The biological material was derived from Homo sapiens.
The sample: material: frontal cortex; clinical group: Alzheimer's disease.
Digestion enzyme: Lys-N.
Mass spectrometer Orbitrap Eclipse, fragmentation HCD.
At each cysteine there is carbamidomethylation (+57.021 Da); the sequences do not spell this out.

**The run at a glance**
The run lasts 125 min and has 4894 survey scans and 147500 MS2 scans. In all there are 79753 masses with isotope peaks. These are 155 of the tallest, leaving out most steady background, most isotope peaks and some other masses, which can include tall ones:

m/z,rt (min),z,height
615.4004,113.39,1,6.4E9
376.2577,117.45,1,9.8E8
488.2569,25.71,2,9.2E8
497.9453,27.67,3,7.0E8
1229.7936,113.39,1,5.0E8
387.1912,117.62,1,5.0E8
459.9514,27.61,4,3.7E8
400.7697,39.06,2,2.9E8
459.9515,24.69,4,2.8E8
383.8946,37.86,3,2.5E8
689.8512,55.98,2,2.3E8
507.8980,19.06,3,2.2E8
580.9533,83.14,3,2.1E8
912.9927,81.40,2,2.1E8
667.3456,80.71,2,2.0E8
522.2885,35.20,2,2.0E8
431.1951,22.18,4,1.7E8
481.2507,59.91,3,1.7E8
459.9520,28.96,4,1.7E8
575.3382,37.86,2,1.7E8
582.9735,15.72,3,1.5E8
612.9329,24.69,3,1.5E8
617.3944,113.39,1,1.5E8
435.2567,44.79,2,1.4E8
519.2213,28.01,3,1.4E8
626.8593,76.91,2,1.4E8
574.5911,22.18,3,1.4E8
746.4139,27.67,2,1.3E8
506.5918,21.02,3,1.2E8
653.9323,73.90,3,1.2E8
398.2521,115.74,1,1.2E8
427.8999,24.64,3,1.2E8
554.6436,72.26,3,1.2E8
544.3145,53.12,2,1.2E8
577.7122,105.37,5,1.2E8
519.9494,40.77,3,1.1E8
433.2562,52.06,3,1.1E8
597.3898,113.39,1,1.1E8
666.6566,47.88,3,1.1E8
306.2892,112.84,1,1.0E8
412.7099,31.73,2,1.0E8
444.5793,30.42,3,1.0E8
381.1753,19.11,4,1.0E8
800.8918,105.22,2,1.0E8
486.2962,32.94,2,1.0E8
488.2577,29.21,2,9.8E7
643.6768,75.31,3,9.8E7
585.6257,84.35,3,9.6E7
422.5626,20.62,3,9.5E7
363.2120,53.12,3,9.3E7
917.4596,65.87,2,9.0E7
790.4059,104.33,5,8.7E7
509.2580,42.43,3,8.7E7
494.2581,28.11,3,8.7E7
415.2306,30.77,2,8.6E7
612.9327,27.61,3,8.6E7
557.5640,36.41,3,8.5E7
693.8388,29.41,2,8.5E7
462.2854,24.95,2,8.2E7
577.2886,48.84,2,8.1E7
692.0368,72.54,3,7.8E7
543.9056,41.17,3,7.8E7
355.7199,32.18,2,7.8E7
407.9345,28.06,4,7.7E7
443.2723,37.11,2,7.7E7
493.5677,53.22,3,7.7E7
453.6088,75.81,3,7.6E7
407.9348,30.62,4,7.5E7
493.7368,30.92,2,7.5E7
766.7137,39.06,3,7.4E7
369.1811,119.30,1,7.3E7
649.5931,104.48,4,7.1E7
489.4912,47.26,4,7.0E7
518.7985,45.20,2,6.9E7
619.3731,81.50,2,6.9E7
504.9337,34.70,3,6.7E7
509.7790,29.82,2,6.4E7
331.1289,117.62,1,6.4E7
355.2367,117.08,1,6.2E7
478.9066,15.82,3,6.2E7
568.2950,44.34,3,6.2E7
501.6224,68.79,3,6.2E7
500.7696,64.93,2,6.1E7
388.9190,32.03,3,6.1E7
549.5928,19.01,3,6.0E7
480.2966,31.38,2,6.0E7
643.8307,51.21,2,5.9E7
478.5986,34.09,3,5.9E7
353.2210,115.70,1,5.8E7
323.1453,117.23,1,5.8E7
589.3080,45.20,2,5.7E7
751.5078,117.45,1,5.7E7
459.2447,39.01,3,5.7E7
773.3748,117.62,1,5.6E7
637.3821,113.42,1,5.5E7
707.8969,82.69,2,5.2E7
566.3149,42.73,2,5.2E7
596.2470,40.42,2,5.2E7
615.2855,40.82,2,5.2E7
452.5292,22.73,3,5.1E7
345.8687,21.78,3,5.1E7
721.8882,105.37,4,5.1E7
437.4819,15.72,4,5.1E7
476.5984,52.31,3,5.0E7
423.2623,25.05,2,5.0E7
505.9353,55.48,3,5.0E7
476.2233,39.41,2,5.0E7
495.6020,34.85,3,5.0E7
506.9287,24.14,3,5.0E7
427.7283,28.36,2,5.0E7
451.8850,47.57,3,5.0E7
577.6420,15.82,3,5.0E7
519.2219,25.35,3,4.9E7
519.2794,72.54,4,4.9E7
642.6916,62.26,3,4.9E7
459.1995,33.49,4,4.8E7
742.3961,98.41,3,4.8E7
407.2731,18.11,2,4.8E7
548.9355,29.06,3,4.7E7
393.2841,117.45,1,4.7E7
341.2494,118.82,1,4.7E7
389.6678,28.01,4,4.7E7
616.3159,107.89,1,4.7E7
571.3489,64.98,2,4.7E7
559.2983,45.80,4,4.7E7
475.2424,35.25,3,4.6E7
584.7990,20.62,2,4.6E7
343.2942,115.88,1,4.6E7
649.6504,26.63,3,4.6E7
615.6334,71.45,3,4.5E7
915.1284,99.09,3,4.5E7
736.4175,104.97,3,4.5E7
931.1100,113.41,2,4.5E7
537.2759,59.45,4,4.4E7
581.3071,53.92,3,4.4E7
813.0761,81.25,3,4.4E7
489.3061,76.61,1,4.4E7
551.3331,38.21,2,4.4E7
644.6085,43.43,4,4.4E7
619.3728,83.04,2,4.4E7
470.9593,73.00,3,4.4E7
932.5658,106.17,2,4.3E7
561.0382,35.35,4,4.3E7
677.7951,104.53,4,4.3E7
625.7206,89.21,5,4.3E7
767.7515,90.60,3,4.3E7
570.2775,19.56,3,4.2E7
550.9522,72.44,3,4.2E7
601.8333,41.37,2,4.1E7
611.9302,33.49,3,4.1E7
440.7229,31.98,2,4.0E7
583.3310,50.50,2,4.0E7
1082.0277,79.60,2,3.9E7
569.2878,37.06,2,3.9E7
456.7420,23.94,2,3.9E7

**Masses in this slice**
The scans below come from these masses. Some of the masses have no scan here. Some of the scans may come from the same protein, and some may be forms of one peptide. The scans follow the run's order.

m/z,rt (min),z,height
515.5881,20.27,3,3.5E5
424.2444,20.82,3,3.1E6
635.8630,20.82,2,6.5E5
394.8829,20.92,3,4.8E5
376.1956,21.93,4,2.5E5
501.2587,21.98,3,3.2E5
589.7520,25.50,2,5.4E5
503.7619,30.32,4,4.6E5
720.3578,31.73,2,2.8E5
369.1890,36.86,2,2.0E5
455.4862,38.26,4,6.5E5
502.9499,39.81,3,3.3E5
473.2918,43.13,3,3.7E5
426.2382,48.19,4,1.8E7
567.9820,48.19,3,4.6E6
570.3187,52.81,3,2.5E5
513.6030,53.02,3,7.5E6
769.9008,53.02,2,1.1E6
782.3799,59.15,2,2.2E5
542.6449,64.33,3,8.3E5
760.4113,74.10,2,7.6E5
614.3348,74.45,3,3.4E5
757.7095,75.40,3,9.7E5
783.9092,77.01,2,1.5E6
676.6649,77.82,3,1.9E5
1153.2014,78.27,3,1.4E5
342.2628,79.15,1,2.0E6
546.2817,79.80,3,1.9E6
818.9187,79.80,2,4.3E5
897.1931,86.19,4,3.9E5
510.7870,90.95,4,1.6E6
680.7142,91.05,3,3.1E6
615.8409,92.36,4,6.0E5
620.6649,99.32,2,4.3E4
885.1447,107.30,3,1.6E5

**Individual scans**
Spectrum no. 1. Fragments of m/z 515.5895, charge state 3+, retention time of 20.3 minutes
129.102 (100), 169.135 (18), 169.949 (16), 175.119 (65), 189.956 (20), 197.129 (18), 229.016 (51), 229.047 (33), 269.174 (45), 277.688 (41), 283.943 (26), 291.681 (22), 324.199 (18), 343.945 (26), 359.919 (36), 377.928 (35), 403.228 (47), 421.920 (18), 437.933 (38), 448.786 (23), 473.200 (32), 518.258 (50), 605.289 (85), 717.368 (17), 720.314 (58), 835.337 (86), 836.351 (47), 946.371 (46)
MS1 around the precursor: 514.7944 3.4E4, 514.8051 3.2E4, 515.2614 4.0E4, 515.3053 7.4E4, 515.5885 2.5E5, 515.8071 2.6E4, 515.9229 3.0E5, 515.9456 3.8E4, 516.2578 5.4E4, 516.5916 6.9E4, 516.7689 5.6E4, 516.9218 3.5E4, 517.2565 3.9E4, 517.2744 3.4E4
Peaks accounted for: 129.10 (b2 2+) | 835.34 (y7) | 605.29 (y5) | 175.12 (y1) | 720.31 (y6) | 518.26 (y4) | 403.23 (y3) | 946.37 (y8-NH3) | 473.20 (y8-H2O 2+) | 291.68 (b5 2+) | 169.14 (int(PV-CO)) | 197.13 (int(PV))
Ranking:
  KKEPVQDDSDLDR - very strong, 99%
Source protein: Cytoplasmic dynein 1 intermediate chain 1 (DYNC1I1, O14576)

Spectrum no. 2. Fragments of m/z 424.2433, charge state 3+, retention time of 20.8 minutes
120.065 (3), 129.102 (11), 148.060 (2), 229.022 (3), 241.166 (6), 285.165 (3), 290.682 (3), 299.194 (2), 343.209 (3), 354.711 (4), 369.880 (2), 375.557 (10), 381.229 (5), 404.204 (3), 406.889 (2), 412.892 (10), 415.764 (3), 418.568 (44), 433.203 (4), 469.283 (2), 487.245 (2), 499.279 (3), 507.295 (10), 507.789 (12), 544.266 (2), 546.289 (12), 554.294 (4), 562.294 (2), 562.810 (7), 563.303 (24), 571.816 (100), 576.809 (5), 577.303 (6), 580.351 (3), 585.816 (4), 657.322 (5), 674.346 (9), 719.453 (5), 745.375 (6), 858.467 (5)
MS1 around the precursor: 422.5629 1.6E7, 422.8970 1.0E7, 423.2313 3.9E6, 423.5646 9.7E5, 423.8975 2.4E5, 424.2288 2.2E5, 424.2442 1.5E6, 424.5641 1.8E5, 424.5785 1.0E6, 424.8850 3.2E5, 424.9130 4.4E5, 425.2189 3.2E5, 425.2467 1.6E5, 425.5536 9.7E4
Peaks accounted for: 571.82 (y9 2+) | 418.57 (prec-NH3 3+) | 563.30 (y9-NH3 2+) | 507.79 (y8 2+) | 546.29 (y4) | 674.35 (y5) | 562.81 (y9-H2O 2+) | 657.32 (y5-NH3) | 858.47 (y7) | 354.71 (b6-NH3 2+) | 433.20 (y3) | 290.68 (b5-NH3 2+) | 285.17 (int(QR)) | 499.28 (y8-NH3 2+) | 580.35 (b5-NH3) | 299.19 (b5 2+) | 148.06 (y1)
Ranking:
  KQRLAQIREE - very strong, 99%
Source protein: Cytoplasmic dynein 1 intermediate chain 1 (DYNC1I1, O14576) (or a close relative)

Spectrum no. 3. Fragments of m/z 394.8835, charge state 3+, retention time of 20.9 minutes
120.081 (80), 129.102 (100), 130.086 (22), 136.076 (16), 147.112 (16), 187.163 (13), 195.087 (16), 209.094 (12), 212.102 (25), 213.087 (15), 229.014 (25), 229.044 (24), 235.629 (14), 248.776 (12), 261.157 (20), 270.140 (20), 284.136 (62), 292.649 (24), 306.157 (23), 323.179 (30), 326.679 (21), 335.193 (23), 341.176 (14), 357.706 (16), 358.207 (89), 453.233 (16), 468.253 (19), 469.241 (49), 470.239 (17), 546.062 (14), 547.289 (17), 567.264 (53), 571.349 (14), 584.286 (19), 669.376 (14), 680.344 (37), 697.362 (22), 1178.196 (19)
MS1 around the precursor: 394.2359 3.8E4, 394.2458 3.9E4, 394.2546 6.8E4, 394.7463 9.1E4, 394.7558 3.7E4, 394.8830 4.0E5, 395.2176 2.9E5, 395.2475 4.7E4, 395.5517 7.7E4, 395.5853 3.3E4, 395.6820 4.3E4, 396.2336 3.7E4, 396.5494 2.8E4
Peaks accounted for: 129.10 (y1-H2O) | 358.21 (y3) | 120.08 (imm F) | 284.14 (b5-NH3 2+) | 567.26 (b5-NH3) | 469.24 (y4-NH3) | 680.34 (b6-NH3) | 323.18 (b3) | 212.10 (int(PN)) | 292.65 (b5 2+) | 306.16 (b3-NH3) | 130.09 (y1-NH3) | 261.16 (y2) | 468.25 (y4-H2O) | 584.29 (b5) | 147.11 (y1) | 195.09 (int(GH)) | 453.23 (b4-NH3) | 235.63 (b4 2+) | 341.18 (y3-NH3)
Ranking:
  KGHFNIQPNK - very strong, 99%
Source protein: NADH-cytochrome b5 reductase 1 (CYB5R1, Q9UHQ9)

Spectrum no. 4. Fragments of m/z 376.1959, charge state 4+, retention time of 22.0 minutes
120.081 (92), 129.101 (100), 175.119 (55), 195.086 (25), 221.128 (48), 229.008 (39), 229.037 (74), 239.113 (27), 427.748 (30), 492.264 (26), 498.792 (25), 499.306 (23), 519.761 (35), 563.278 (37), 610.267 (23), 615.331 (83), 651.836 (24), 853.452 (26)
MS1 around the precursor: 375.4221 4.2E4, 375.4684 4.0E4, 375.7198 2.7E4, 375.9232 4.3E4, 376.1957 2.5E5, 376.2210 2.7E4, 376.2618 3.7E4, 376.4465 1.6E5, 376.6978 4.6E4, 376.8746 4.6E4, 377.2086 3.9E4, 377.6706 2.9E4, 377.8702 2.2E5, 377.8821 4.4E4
Peaks accounted for: 120.08 (imm F) | 615.33 (y5) | 175.12 (y1) | 563.28 (y10 2+) | 519.76 (y9 2+) | 239.11 (int(TH)) | 853.45 (y7) | 195.09 (int(HG))
Ranking:
  KTFSGQTHGFVHR - strong, 90%
Source protein: Carboxymethylenebutenolidase homolog (CMBL, Q96DG6)

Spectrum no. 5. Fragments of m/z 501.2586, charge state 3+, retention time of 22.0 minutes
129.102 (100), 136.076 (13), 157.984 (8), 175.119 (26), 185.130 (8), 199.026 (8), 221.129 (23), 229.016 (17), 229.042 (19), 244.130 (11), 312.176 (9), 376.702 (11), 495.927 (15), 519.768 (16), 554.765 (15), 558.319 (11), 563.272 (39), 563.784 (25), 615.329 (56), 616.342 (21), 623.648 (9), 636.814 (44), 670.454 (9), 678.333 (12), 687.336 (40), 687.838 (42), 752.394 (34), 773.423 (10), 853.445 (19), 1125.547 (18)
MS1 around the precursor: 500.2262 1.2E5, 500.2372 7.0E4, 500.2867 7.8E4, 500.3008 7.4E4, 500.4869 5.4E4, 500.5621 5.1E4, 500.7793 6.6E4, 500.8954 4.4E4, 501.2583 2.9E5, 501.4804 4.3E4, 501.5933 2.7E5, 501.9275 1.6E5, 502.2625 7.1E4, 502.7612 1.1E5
Same neutral mass as scan 4, at another charge and at about the same time. The peaks in common include that scan's y1, y5, y7, y9 2+ and y10 2+.
Peaks accounted for: 615.33 (y5) | 636.81 (y11 2+) | 687.84 (y12 2+ iso1) | 687.34 (y12 2+) | 563.27 (y10 2+) | 752.39 (y6) | 175.12 (y1) | 853.45 (y7) | 1125.55 (y10) | 519.77 (y9 2+) | 554.77 (y10-NH3 2+) | 678.33 (y12-H2O 2+) | 558.32 (y4) | 376.70 (y6 2+) | 312.18 (y2)
Ranking:
  KTFSGQTHGFVHR - very strong, 99%
Source protein: Carboxymethylenebutenolidase homolog (CMBL, Q96DG6)

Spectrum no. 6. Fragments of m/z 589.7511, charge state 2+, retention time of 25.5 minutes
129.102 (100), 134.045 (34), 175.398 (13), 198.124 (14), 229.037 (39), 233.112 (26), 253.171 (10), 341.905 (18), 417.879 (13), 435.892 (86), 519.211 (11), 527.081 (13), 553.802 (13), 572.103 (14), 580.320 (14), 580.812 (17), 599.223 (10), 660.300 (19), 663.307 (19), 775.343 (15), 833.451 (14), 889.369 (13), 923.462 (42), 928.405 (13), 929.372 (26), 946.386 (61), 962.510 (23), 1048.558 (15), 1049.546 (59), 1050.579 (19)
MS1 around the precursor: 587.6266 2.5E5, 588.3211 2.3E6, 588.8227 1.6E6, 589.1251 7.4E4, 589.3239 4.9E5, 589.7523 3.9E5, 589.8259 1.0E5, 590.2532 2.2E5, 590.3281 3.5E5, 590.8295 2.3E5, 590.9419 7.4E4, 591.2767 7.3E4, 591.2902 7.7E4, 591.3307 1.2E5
Peaks accounted for: 946.39 (b8) | 134.05 (y1) | 233.11 (y2) | 929.37 (b8-NH3) | 660.30 (b5) | 775.34 (b6) | 889.37 (b7) | 519.21 (y5)
Ranking:
  KCIEEN(deam)NGVD - strong, 90%
  KCLEENN(deam)GVD - very weak, 5%
Source protein: Excitatory amino acid transporter 1 (SLC1A3, P43003) (or a close relative)

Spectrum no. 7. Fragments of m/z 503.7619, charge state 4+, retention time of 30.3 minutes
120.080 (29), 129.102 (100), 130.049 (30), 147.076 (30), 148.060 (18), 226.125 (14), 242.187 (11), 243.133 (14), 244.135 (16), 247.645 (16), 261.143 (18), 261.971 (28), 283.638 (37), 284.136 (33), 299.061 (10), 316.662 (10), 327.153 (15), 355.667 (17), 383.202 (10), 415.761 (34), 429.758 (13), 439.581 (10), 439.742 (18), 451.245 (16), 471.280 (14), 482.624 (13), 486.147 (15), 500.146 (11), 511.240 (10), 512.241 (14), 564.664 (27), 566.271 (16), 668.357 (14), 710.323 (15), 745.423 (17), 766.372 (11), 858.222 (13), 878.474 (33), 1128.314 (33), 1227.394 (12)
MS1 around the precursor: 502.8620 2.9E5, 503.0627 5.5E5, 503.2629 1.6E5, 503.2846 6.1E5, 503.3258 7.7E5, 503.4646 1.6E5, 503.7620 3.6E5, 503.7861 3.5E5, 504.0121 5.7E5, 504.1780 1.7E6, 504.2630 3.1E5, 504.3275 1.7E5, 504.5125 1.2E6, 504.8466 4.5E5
Peaks accounted for: 878.47 (y8) | 261.14 (b5 2+) | 439.74 (y8 2+) | 668.36 (y6) | 511.24 (b10 2+) | 316.66 (b6-NH3 2+)
Ranking:
  KAHSPQGEGEIPLHRGEAV - weak, 60%
Source protein: SH3 and multiple ankyrin repeat domains protein 3 (SHANK3, Q9BYB0), if the peptide is right

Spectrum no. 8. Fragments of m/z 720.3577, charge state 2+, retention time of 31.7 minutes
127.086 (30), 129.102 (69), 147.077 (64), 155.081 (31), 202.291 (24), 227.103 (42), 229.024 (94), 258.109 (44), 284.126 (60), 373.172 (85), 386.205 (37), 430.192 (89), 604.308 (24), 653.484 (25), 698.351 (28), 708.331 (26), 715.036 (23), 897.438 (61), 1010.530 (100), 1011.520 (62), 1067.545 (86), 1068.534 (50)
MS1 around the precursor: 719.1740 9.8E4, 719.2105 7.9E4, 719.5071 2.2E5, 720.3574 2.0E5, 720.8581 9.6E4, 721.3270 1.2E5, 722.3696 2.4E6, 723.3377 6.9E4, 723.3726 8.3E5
Peaks accounted for: 1010.53 (b10) | 430.19 (y4) | 1067.55 (b11) | 373.17 (y3) | 147.08 (y1) | 897.44 (b9) | 284.13 (int(GPE)) | 258.11 (y2-H2O) | 227.10 (int(EP)) | 386.21 (b4) | 155.08 (int(GP)) | 127.09 (int(GP-CO)) | 698.35 (b7)
Ranking:
  KGAEPSQQALGPEQ - strong, 90%
Source protein: Regulating synaptic membrane exocytosis protein 1 (RIMS1, Q86UR5)

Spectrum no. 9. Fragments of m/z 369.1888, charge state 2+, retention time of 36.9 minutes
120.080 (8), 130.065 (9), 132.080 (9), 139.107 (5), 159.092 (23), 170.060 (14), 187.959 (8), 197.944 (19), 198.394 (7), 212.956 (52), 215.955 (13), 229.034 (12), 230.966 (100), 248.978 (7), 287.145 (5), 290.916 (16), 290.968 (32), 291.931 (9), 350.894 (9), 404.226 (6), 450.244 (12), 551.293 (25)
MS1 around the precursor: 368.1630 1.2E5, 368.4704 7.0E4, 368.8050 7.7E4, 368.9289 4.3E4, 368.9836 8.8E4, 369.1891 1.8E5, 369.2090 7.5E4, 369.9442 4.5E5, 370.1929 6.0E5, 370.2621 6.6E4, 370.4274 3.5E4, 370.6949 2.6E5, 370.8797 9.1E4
Peaks accounted for: no assignments
Ranking: not identified

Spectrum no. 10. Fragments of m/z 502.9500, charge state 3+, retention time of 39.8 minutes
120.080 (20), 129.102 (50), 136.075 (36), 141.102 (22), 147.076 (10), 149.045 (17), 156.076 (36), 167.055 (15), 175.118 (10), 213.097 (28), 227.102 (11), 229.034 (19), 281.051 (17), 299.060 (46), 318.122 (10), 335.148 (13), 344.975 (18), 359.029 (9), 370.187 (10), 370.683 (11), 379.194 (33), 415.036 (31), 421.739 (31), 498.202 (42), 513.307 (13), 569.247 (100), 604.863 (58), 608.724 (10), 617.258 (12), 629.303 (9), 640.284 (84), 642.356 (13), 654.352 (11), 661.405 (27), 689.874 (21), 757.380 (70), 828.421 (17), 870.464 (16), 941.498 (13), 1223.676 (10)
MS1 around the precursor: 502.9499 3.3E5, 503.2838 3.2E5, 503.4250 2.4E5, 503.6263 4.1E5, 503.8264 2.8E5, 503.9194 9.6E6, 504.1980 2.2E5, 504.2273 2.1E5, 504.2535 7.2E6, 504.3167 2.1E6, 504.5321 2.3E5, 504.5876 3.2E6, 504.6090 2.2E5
Peaks accounted for: 156.08 (y1) | 213.10 (y2) | 689.87 (y14 2+) | 120.08 (b3-H2O 2+) | 654.35 (y13 2+)
Ranking:
  KAGLRVSAPEVSVGH - strong, 90%
Source protein: Neuroblast differentiation-associated protein AHNAK (AHNAK, Q09666)

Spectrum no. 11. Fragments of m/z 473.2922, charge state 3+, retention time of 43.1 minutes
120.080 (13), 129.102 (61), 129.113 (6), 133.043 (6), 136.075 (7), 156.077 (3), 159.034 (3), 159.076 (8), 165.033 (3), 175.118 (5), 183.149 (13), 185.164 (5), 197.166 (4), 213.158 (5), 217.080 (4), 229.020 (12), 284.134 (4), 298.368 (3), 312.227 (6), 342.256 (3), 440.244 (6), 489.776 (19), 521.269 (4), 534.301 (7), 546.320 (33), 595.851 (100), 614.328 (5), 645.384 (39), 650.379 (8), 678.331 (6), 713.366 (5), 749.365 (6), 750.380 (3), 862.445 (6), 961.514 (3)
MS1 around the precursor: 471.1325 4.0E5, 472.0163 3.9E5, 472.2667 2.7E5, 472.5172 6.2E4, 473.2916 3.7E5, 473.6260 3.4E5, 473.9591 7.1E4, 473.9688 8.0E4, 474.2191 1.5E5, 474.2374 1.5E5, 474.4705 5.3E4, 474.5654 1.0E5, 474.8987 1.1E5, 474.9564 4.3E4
Peaks accounted for: 595.85 (y11 2+) | 645.38 (y12 2+) | 546.32 (y10 2+) | 489.78 (y9 2+) | 136.08 (imm Y) | 749.37 (y7-NH3) | 862.45 (y8-NH3) | 440.24 (y8 2+) | 129.11 (imm R) | 312.23 (int(VVL)) | 678.33 (y6-NH3) | 185.16 (int(VL-CO)) | 213.16 (int(VL)) | 175.12 (y1) | 961.51 (y9-NH3)
Ranking:
  KVVLVLAGRYSGR - very strong, 99%
Source protein: Large ribosomal subunit protein eL27 (RPL27, P61353)

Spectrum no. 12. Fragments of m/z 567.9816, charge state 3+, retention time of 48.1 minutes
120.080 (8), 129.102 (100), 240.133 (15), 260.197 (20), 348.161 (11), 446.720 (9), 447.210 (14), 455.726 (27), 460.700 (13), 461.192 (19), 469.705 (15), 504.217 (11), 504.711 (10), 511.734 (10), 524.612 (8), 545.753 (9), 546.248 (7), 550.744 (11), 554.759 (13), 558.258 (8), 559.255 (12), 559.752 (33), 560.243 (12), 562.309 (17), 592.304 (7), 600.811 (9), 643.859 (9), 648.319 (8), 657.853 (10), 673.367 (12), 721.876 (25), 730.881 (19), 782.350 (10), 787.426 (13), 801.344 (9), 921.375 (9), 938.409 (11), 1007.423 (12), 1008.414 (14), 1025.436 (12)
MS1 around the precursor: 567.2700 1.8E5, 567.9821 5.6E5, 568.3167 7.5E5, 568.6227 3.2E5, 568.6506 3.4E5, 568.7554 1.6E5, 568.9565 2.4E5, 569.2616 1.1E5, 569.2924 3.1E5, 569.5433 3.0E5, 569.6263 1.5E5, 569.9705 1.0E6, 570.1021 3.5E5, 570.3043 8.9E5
Peaks accounted for: 721.88 (b12 2+) | 260.20 (y2) | 730.88 (y12 2+) | 562.31 (prec-NH3 3+) | 787.43 (y13 2+) | 673.37 (y11 2+) | 600.81 (b10 2+) | 592.30 (b10-NH3 2+)
Ranking:
  KLDLRDDKDTIEKL - strong, 90%
Source protein: Ras-related C3 botulinum toxin substrate 1 (RAC1, P63000) (or a close relative)

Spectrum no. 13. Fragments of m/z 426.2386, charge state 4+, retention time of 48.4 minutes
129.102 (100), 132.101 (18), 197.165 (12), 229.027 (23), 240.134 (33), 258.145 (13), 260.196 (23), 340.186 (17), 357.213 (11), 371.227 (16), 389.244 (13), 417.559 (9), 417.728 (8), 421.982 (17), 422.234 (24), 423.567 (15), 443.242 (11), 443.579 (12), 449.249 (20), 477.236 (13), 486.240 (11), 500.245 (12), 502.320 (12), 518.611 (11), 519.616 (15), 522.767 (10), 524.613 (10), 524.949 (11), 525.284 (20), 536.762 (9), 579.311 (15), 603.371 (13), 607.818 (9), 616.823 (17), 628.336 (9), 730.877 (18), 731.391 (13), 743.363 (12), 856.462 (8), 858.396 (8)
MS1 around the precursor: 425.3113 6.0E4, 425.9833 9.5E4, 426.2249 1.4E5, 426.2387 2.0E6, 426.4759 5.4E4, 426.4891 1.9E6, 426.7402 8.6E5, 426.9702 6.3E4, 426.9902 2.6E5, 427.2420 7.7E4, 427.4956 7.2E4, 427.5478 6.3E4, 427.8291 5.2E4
Peaks accounted for: 422.23 (prec-NH3 4+ iso1) | 260.20 (y2) | 525.28 (y13 3+) | 449.25 (y11 3+) | 132.10 (y1) | 730.88 (y12 2+) | 421.98 (prec-NH3 4+) | 616.82 (y10 2+) | 340.19 (b3-NH3) | 371.23 (y3-H2O) | 603.37 (y5) | 389.24 (y3) | 500.25 (int(DLRD)) | 502.32 (y4) | 357.21 (b3) | 607.82 (y10-H2O 2+) | 856.46 (b7)
Ranking:
  KLDLRDDKDTIEKL - very strong, 99%
Source protein: Ras-related C3 botulinum toxin substrate 1 (RAC1, P63000) (or a close relative)

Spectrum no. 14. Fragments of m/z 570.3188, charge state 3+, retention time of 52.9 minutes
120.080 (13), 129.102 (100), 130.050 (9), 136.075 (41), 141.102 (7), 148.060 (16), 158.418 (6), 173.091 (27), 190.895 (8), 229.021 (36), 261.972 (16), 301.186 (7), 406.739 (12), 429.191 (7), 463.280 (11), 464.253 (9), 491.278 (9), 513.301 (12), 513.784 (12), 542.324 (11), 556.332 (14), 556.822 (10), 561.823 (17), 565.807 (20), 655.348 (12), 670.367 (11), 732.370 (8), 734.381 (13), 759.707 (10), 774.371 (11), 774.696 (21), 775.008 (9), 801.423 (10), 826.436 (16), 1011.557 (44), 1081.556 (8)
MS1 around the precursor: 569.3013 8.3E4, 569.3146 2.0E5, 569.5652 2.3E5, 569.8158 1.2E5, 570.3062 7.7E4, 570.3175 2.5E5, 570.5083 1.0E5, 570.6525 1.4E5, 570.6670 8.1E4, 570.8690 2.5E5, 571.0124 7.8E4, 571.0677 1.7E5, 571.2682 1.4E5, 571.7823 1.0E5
Peaks accounted for: 173.09 (y2) | 734.38 (y14 2+) | 655.35 (b12 2+) | 670.37 (b6) | 301.19 (y3)
Ranking:
  KLEGELKGPELDVKGP - strong, 90%
Source protein: Neuroblast differentiation-associated protein AHNAK (AHNAK, Q09666)

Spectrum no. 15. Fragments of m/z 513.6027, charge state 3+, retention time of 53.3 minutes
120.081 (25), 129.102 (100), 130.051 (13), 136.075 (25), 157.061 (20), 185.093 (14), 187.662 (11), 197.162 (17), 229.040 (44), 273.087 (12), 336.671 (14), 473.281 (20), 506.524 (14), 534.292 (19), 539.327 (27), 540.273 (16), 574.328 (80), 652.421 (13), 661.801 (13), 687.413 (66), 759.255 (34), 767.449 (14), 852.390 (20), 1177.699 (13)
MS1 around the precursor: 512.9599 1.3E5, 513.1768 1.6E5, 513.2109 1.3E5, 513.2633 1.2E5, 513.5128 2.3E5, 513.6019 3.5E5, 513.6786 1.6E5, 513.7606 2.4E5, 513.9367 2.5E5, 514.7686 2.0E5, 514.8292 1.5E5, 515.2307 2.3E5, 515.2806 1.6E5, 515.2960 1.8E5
Peaks accounted for: 574.33 (y5) | 687.41 (y6) | 136.08 (imm Y) | 852.39 (b7) | 473.28 (y4) | 534.29 (b4)
Ranking:
  KYLECSALTQRGL - strong, 90%
Source protein: Ras-related C3 botulinum toxin substrate 1 (RAC1, P63000) (or a close relative)

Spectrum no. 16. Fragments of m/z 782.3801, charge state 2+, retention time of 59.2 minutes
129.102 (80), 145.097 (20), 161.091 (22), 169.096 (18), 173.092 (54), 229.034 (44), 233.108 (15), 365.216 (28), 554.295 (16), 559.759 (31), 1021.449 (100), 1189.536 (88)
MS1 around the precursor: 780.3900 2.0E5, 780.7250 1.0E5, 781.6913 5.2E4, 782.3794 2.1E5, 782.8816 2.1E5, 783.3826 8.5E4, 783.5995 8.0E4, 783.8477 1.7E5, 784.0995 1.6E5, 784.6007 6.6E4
Peaks accounted for: 1021.45 (b9) | 1189.54 (b11) | 173.09 (int(TA)) | 559.76 (b10 2+) | 161.09 (y2) | 145.10 (int(TA-CO)) | 169.10 (int(PA))
Ranking:
  KMSESLETDPAITAA - strong, 90%
Source protein: Ras-related protein Rab-3C (RAB3C, Q96E17)

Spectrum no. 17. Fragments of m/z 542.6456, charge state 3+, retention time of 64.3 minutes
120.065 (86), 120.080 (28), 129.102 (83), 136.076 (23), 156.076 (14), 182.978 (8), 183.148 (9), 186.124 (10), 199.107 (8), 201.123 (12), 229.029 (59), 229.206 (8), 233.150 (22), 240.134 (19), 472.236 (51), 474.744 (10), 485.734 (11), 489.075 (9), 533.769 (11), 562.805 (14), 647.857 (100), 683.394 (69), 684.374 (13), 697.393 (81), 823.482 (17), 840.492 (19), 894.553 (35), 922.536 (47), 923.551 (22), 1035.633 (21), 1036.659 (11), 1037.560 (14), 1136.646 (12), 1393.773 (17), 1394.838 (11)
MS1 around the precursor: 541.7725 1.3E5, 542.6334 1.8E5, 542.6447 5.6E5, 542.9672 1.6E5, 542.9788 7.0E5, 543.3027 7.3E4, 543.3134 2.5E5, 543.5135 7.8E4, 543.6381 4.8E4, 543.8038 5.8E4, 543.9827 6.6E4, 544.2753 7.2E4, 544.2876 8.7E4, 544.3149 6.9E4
Peaks accounted for: 647.86 (b12 2+) | 120.07 (y1) | 697.39 (b13 2+) | 472.24 (b4) | 233.15 (y2) | 240.13 (b2-H2O) | 1393.77 (b13) | 562.81 (b10 2+)
Ranking:
  KEVDPQGLRTIGVIT - strong, 90%
Source protein: Dynamin-2 (DNM2, P50570) (or a close relative)

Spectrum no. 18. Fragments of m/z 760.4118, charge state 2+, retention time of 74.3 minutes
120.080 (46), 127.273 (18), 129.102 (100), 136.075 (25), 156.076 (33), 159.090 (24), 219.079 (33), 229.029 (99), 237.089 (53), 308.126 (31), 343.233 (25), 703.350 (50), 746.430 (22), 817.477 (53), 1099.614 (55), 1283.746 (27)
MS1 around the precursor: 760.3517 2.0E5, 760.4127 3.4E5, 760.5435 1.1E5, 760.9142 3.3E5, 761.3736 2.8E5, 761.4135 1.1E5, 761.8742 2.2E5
Peaks accounted for: 1099.61 (b10) | 817.48 (b7) | 237.09 (y2) | 703.35 (y7) | 219.08 (y2-H2O) | 308.13 (y3) | 1283.75 (b12) | 343.23 (b3) | 136.08 (imm Y)
Ranking:
  KLTPITYPQGLAM(ox)A - strong, 90%
Source protein: Ras-related C3 botulinum toxin substrate 1 (RAC1, P63000)

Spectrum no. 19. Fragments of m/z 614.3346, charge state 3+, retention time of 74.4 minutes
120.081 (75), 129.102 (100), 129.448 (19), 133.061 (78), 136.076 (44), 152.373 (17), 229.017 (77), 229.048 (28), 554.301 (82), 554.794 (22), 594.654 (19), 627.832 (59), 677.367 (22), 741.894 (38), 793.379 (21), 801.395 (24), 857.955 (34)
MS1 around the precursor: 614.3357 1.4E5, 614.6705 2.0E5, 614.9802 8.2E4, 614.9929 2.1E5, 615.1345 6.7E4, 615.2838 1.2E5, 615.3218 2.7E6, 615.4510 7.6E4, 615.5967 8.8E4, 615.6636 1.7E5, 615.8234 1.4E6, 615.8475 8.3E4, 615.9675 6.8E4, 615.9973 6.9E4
Peaks accounted for: 554.30 (b10 2+) | 133.06 (y1) | 120.08 (imm F) | 627.83 (b11 2+) | 741.89 (b13 2+) | 677.37 (b12 2+)
Ranking:
  KTQHGVLSQQFVELIN - strong, 90%
Source protein: Syntaxin-4 (STX4, Q12846)

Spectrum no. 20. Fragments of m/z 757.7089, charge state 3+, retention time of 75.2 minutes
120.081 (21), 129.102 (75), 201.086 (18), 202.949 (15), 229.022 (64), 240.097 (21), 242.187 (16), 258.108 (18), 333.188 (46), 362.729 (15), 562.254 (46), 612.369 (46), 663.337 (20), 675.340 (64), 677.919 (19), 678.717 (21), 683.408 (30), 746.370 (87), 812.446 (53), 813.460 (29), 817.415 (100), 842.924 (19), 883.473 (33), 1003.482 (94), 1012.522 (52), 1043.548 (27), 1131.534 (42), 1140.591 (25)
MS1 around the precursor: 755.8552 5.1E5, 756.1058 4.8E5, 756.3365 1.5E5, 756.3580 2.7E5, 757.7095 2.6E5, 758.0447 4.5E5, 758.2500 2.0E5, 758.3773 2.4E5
Peaks accounted for: 817.42 (y8) | 1003.48 (y10) | 746.37 (y7) | 675.34 (y6) | 812.45 (b8) | 1012.52 (b10) | 562.25 (y5) | 333.19 (y3) | 612.37 (b6) | 1131.53 (y11) | 883.47 (b9) | 683.41 (b7) | 1140.59 (b11) | 240.10 (int(EQ-H2O)) | 663.34 (b13 2+) | 201.09 (int(EA)) | 258.11 (int(EQ)) | 242.19 (b2)
Ranking:
  KLEAAVAEAEQQGEAALNDARS - very strong, 99%

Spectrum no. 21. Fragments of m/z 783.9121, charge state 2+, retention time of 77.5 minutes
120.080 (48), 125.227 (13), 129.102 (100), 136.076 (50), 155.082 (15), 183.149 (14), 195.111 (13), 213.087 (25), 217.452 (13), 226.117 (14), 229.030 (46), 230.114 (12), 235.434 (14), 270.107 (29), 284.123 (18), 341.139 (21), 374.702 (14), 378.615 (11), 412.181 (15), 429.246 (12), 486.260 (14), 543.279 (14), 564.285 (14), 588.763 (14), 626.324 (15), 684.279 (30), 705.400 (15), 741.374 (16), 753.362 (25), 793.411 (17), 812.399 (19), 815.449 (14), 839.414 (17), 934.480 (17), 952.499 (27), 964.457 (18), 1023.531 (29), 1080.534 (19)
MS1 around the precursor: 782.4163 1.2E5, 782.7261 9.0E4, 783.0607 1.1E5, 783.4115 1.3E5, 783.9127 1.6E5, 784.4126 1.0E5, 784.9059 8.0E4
Peaks accounted for: 1023.53 (b10) | 952.50 (b9) | 839.41 (b8) | 626.32 (b6) | 486.26 (y5) | 543.28 (y6)
Ranking:
  KAPDVDVNIAGPDAAL via the M+1 peak - strong, 90%
Source protein: Neuroblast differentiation-associated protein AHNAK (AHNAK, Q09666)

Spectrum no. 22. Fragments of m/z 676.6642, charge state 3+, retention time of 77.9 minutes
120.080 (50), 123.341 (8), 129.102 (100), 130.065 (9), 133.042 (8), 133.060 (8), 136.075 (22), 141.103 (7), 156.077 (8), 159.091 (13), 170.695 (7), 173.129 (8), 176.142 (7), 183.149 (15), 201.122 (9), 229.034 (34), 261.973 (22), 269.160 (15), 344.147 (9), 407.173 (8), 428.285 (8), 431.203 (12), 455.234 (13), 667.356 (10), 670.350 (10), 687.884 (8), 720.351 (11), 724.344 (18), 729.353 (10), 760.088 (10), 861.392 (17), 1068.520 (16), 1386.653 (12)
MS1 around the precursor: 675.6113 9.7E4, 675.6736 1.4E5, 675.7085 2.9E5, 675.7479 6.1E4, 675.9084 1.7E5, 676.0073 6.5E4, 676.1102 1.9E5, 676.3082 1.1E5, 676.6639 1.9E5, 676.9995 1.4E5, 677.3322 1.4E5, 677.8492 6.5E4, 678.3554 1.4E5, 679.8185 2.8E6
Peaks accounted for: 724.34 (y6) | 861.39 (y7) | 1068.52 (b10) | 269.16 (y2) | 455.23 (y3) | 159.09 (imm W) | 431.20 (y7 2+) | 1386.65 (y12) | 720.35 (y13-H2O 2+) | 729.35 (y13 2+) | 344.15 (int(DID))
Ranking:
  KVDIDAPDVDVHGPDWHL - strong, 90%
Source protein: Neuroblast differentiation-associated protein AHNAK (AHNAK, Q09666)

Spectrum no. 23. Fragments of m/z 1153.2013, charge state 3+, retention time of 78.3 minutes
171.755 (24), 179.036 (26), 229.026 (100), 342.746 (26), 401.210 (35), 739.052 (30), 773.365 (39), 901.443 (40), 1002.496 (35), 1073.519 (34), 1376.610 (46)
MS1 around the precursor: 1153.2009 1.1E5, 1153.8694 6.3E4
Peaks accounted for: 1376.61 (y14) | 901.44 (y9) | 773.37 (y7) | 401.21 (y3) | 1002.50 (y10) | 1073.52 (y11)
Ranking:
  KSGAWFFGSGPQQTSQDGTLSDTATGAGSEVPRE via the M+1 peak - weak, 60%
Source protein: Regulating synaptic membrane exocytosis protein 1 (RIMS1, Q86UR5), if the peptide is right

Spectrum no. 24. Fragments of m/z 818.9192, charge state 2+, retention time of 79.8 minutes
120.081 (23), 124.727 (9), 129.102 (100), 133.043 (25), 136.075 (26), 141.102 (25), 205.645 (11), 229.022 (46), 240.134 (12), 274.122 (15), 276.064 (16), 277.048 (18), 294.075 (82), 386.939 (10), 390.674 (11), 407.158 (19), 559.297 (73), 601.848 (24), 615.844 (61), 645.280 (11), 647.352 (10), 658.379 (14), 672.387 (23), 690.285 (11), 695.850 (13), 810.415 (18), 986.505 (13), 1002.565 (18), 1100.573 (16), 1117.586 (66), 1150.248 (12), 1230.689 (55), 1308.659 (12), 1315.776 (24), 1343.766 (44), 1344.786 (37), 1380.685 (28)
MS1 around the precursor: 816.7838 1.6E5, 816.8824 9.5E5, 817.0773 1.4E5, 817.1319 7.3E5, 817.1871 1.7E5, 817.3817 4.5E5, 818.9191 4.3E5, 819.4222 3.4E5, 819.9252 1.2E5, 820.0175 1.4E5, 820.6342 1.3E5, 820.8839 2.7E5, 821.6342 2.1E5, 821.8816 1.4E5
Peaks accounted for: 294.08 (y2) | 559.30 (b9 2+) | 1117.59 (b9) | 615.84 (b10 2+) | 1230.69 (b10) | 1343.77 (b11) | 1380.69 (y11) | 133.04 (imm C(cam)) | 1315.78 (a11) | 120.08 (imm F) | 672.39 (b11 2+) | 407.16 (y3) | 1002.57 (b8) | 810.42 (prec-NH3 2+) | 276.06 (y2-H2O) | 1100.57 (b9-NH3) | 274.12 (int(IC)) | 986.51 (y8-NH3) | 240.13 (b2-NH3)
Ranking:
  KQTFERLVDIICD - strong, 90%
Source protein: Ras-related protein Rab-3C (RAB3C, Q96E17)

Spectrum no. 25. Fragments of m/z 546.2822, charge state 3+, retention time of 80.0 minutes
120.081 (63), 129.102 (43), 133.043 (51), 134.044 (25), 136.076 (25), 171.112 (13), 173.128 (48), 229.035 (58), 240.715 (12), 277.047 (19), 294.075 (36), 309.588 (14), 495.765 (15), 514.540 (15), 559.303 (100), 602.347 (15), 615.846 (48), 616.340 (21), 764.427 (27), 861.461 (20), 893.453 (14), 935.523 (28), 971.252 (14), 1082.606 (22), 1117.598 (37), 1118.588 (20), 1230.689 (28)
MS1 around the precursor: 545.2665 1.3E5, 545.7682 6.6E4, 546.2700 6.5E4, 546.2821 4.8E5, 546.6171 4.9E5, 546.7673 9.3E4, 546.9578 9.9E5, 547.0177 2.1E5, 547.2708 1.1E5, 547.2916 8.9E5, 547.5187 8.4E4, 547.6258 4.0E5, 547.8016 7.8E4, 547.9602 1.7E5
The same neutral mass as scan 24, at another charge and at about the same time. Shared peaks include that scan's b9, b9 2+, b10, b10 2+ and y2.
Peaks accounted for: 559.30 (b9 2+) | 120.08 (b2-H2O 2+) | 133.04 (imm C(cam)) | 615.85 (b10 2+) | 1117.60 (b9) | 294.08 (y2) | 1230.69 (b10) | 134.04 (y1)
Ranking:
  KQTFERLVDIICD - strong, 90%
Source protein: Ras-related protein Rab-3C (RAB3C, Q96E17)

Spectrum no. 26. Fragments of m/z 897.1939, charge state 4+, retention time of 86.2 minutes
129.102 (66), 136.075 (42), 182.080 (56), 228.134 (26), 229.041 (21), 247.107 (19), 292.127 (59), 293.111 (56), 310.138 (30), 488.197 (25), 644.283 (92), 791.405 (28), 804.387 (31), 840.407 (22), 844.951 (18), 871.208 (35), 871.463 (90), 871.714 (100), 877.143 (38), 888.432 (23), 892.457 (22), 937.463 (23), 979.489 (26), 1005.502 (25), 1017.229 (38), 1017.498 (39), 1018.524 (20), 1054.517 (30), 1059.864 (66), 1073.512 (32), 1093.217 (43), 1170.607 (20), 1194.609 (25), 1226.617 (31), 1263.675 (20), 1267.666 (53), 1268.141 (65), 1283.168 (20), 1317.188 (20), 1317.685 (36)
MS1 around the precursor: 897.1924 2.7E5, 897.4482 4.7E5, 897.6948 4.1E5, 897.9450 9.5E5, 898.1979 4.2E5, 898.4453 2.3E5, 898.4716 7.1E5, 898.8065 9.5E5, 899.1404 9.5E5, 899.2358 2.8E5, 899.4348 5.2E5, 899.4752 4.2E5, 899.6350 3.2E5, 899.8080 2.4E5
Peaks accounted for: 644.28 (b6) | 1059.86 (b28 3+) | 292.13 (y2-H2O) | 293.11 (y2-NH3) | 182.08 (y1) | 136.08 (imm Y) | 1073.51 (b20 2+) | 310.14 (y2) | 488.20 (b4) | 937.46 (b17 2+) | 840.41 (b8)
Ranking:
  KEDDGVPVICQVEHPAVTGNLQTQRYLEVQY - strong, 90%
Source protein: Cell adhesion molecule 1 (CADM1, Q9BY67)

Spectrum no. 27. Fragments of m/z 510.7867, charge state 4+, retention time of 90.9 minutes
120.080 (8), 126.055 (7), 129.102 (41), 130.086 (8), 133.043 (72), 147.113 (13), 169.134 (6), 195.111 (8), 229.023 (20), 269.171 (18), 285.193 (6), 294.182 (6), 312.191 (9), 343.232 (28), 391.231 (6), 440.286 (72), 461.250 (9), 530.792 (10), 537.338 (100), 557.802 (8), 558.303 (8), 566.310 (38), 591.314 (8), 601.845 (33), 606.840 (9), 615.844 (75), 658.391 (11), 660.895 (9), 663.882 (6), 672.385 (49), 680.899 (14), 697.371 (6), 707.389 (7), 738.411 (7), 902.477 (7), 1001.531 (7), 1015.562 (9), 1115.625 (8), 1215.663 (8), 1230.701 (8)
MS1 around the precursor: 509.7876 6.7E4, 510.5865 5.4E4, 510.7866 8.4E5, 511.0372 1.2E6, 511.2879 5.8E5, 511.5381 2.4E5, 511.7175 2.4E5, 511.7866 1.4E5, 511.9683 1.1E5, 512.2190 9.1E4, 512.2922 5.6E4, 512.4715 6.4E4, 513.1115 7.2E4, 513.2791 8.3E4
Peaks accounted for: 537.34 (y5) | 615.84 (b11 2+) | 440.29 (y4) | 133.04 (imm C(cam)) | 672.39 (b12 2+) | 129.10 (y1-H2O) | 566.31 (b10 2+) | 343.23 (y3) | 269.17 (y5 2+) | 147.11 (y1) | 530.79 (b9 2+) | 660.90 (y12 2+) | 606.84 (b11-H2O 2+) | 312.19 (b3-NH3) | 558.30 (b10-NH3 2+ iso1) | 557.80 (b10-NH3 2+) | 120.08 (imm F) | 130.09 (y1-NH3) | 195.11 (int(PP)) | 591.31 (b5) | 294.18 (int(PPV)) | 391.23 (int(PPPV)) | 663.88 (b12-NH3 2+) | 697.37 (y6)
Ranking:
  KTVFDEAIRAVLCPPPVK - very strong, 99%
Source protein: Ras-related C3 botulinum toxin substrate 1 (RAC1, P63000) (or a close relative)

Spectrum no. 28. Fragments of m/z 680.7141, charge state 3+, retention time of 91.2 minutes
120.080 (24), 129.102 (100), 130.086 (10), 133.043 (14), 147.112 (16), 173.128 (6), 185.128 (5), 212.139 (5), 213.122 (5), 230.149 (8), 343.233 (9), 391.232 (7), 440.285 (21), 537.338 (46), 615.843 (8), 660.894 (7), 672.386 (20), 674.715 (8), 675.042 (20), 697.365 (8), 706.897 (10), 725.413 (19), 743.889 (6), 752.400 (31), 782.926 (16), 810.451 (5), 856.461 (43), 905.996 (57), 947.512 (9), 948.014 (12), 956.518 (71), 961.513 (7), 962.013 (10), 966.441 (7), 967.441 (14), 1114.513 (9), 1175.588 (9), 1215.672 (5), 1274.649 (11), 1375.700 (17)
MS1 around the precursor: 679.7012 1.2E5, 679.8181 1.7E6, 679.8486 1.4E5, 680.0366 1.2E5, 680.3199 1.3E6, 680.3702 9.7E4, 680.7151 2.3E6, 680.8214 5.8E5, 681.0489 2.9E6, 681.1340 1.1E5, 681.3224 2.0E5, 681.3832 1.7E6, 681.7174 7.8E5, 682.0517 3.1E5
Same neutral mass as scan 27, at another charge and at about the same time. The peaks in common include that scan's b11 2+, b12 2+, y1, y3, y4, y5, y6 and y12 2+.
Peaks accounted for: 129.10 (y1-H2O) | 956.52 (y17 2+) | 906.00 (y16 2+) | 537.34 (y5) | 856.46 (y15 2+) | 752.40 (b13 2+) | 120.08 (imm F) | 440.29 (y4) | 675.04 (prec-NH3 3+) | 672.39 (b12 2+) | 725.41 (y13 2+) | 782.93 (y14 2+) | 147.11 (y1) | 133.04 (imm C(cam)) | 948.01 (y17-NH3 2+) | 130.09 (y1-NH3) | 947.51 (b17 2+) | 343.23 (y3) | 230.15 (b2) | 674.72 (prec-H2O 3+) | 697.37 (y6) | 615.84 (b11 2+) | 391.23 (int(PPPV)) | 660.89 (y12 2+) | 743.89 (b13-NH3 2+) | 212.14 (b2-H2O) | 213.12 (b2-NH3) | 185.13 (int(AI)) | 810.45 (y7)
Ranking:
  KTVFDEAIRAVLCPPPVK - very strong, 99%
Source protein: Ras-related C3 botulinum toxin substrate 1 (RAC1, P63000) (or a close relative)

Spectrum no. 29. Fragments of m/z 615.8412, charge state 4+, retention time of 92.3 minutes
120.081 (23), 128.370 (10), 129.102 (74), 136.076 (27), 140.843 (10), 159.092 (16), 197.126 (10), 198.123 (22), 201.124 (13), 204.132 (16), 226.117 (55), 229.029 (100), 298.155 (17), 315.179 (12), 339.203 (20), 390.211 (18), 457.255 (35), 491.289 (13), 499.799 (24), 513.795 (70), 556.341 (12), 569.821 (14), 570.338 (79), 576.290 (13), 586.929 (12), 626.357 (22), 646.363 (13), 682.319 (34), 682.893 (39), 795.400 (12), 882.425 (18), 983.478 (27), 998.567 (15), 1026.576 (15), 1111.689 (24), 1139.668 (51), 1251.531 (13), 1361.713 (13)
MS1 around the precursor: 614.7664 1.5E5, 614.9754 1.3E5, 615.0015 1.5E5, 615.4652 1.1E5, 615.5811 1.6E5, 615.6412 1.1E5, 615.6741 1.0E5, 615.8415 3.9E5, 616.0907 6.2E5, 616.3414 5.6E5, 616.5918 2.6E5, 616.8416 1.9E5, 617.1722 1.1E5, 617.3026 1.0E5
Peaks accounted for: 570.34 (b10 2+) | 513.80 (b9 2+) | 226.12 (int(PQ)) | 1139.67 (b10) | 682.89 (b12 2+) | 457.26 (b8 2+) | 682.32 (y5) | 136.08 (imm Y) | 983.48 (y8) | 198.12 (int(PQ-CO)) | 339.20 (int(IPQ)) | 390.21 (y3) | 882.43 (y7) | 204.13 (y2) | 159.09 (imm W) | 1026.58 (b9) | 201.12 (int(SI)) | 795.40 (y6) | 315.18 (int(WK))
Ranking:
  KRLAACVNLIPQITSIYEWKG - very strong, 99%
Source protein: Protein CutA (CUTA, O60888)

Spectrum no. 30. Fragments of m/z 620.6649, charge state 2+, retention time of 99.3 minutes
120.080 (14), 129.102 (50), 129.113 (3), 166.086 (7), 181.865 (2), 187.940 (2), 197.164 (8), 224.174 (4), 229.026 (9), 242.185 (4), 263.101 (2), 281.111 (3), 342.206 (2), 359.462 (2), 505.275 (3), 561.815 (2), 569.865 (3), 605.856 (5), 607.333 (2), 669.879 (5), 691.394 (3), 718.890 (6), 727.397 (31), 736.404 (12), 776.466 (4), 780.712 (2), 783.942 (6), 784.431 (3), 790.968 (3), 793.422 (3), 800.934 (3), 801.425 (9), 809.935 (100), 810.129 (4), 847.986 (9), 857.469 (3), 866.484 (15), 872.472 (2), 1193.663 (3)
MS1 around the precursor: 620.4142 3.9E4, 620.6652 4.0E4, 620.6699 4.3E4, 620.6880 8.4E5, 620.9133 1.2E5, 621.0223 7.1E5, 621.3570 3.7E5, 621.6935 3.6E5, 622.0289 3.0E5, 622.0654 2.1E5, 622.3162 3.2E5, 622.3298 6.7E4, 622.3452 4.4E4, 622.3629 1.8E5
Peaks accounted for: no assignments
Ranking: no confident match

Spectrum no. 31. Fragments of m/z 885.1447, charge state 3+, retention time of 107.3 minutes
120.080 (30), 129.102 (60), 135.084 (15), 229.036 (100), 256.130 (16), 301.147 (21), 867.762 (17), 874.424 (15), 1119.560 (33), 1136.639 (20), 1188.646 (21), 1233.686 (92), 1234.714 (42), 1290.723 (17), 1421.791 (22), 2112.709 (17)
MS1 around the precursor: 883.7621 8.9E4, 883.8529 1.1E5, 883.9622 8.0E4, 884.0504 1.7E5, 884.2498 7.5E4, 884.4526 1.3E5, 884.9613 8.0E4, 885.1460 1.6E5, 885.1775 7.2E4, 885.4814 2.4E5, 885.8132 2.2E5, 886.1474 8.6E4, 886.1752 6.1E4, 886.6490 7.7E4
Peaks accounted for: 1233.69 (y11) | 1119.56 (b10) | 120.08 (imm F) | 1421.79 (y13) | 1136.64 (y10) | 256.13 (int(TPG)) | 874.42 (b8-NH3)
Ranking:
  KEPNPPIDEVISTPGVVARFVEFL - weak, 60%
Source protein: Importin subunit alpha-5 (KPNA1, P52294), if the peptide is right

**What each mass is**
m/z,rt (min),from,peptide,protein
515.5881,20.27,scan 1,KKEPVQDDSDLDR,DYNC1I1
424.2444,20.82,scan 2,KQRLAQIREE,DYNC1I1 (or a close relative)
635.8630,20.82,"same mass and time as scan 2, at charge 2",KQRLAQIREE,DYNC1I1 (or a close relative)
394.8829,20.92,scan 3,KGHFNIQPNK,CYB5R1
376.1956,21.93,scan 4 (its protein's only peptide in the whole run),KTFSGQTHGFVHR,CMBL (rests on one peptide)
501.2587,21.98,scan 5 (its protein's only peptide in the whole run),KTFSGQTHGFVHR,CMBL (rests on one peptide)
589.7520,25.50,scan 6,KCIEEN(deam)NGVD (site uncertain),SLC1A3 (or a close relative)
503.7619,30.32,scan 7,KAHSPQGEGEIPLHRGEAV (uncertain),"SHANK3, if the peptide is right"
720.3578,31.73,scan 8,KGAEPSQQALGPEQ,RIMS1
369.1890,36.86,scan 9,no label,-
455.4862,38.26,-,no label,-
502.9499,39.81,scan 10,KAGLRVSAPEVSVGH,AHNAK
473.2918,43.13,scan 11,KVVLVLAGRYSGR,RPL27
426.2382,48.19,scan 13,KLDLRDDKDTIEKL,RAC1 (or a close relative)
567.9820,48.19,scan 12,KLDLRDDKDTIEKL,RAC1 (or a close relative)
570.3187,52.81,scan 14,KLEGELKGPELDVKGP,AHNAK
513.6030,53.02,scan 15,KYLECSALTQRGL,RAC1 (or a close relative)
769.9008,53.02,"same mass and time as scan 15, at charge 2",KYLECSALTQRGL,RAC1 (or a close relative)
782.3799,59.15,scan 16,KMSESLETDPAITAA,RAB3C
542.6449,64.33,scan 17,KEVDPQGLRTIGVIT,DNM2 (or a close relative)
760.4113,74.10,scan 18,KLTPITYPQGLAM(ox)A,RAC1
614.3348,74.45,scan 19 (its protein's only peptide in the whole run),KTQHGVLSQQFVELIN,STX4 (rests on one peptide)
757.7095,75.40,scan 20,KLEAAVAEAEQQGEAALNDARS,-
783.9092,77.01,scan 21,KAPDVDVNIAGPDAAL via the M+1 peak,AHNAK
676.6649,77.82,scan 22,KVDIDAPDVDVHGPDWHL,AHNAK
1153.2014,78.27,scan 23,KSGAWFFGSGPQQTSQDGTLSDTATGAGSEVPRE via the M+1 peak (uncertain),"RIMS1, if the peptide is right"
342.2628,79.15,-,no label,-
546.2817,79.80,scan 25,KQTFERLVDIICD,RAB3C
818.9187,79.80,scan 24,KQTFERLVDIICD,RAB3C
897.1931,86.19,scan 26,KEDDGVPVICQVEHPAVTGNLQTQRYLEVQY,CADM1
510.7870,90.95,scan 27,KTVFDEAIRAVLCPPPVK,RAC1 (or a close relative)
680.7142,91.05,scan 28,KTVFDEAIRAVLCPPPVK,RAC1 (or a close relative)
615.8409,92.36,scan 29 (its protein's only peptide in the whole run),KRLAACVNLIPQITSIYEWKG,CUTA (rests on one peptide)
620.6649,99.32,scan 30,no label,-
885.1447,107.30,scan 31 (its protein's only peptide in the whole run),KEPNPPIDEVISTPGVVARFVEFL (uncertain),"KPNA1, if the peptide is right (rests on one peptide)"

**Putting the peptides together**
- Scans 1 and 2: 2 peptides of Cytoplasmic dynein 1 intermediate chain 1 (DYNC1I1, O14576). These scans cover residues 15-24 and 42-54 of its 645 residues. 1 of the peptides could also come from a close relative.
- Scans 10, 14, 21 and 22: 4 peptides of Neuroblast differentiation-associated protein AHNAK (AHNAK, Q09666). These scans cover residues 326-340, 730-747, 2336-2351 and 5056-5071 of its 5890 residues.
- Scans 12, 13, 15, 18, 27 and 28: 4 peptides of Ras-related C3 botulinum toxin substrate 1 (RAC1, P63000). These scans cover residues 116-129, 133-146 and 153-183 of its 192 residues. 3 of the peptides could also come from a close relative.
- Scans 16, 24 and 25: 2 peptides of Ras-related protein Rab-3C (RAB3C, Q96E17). These scans cover residues 181-208 of its 227 residues.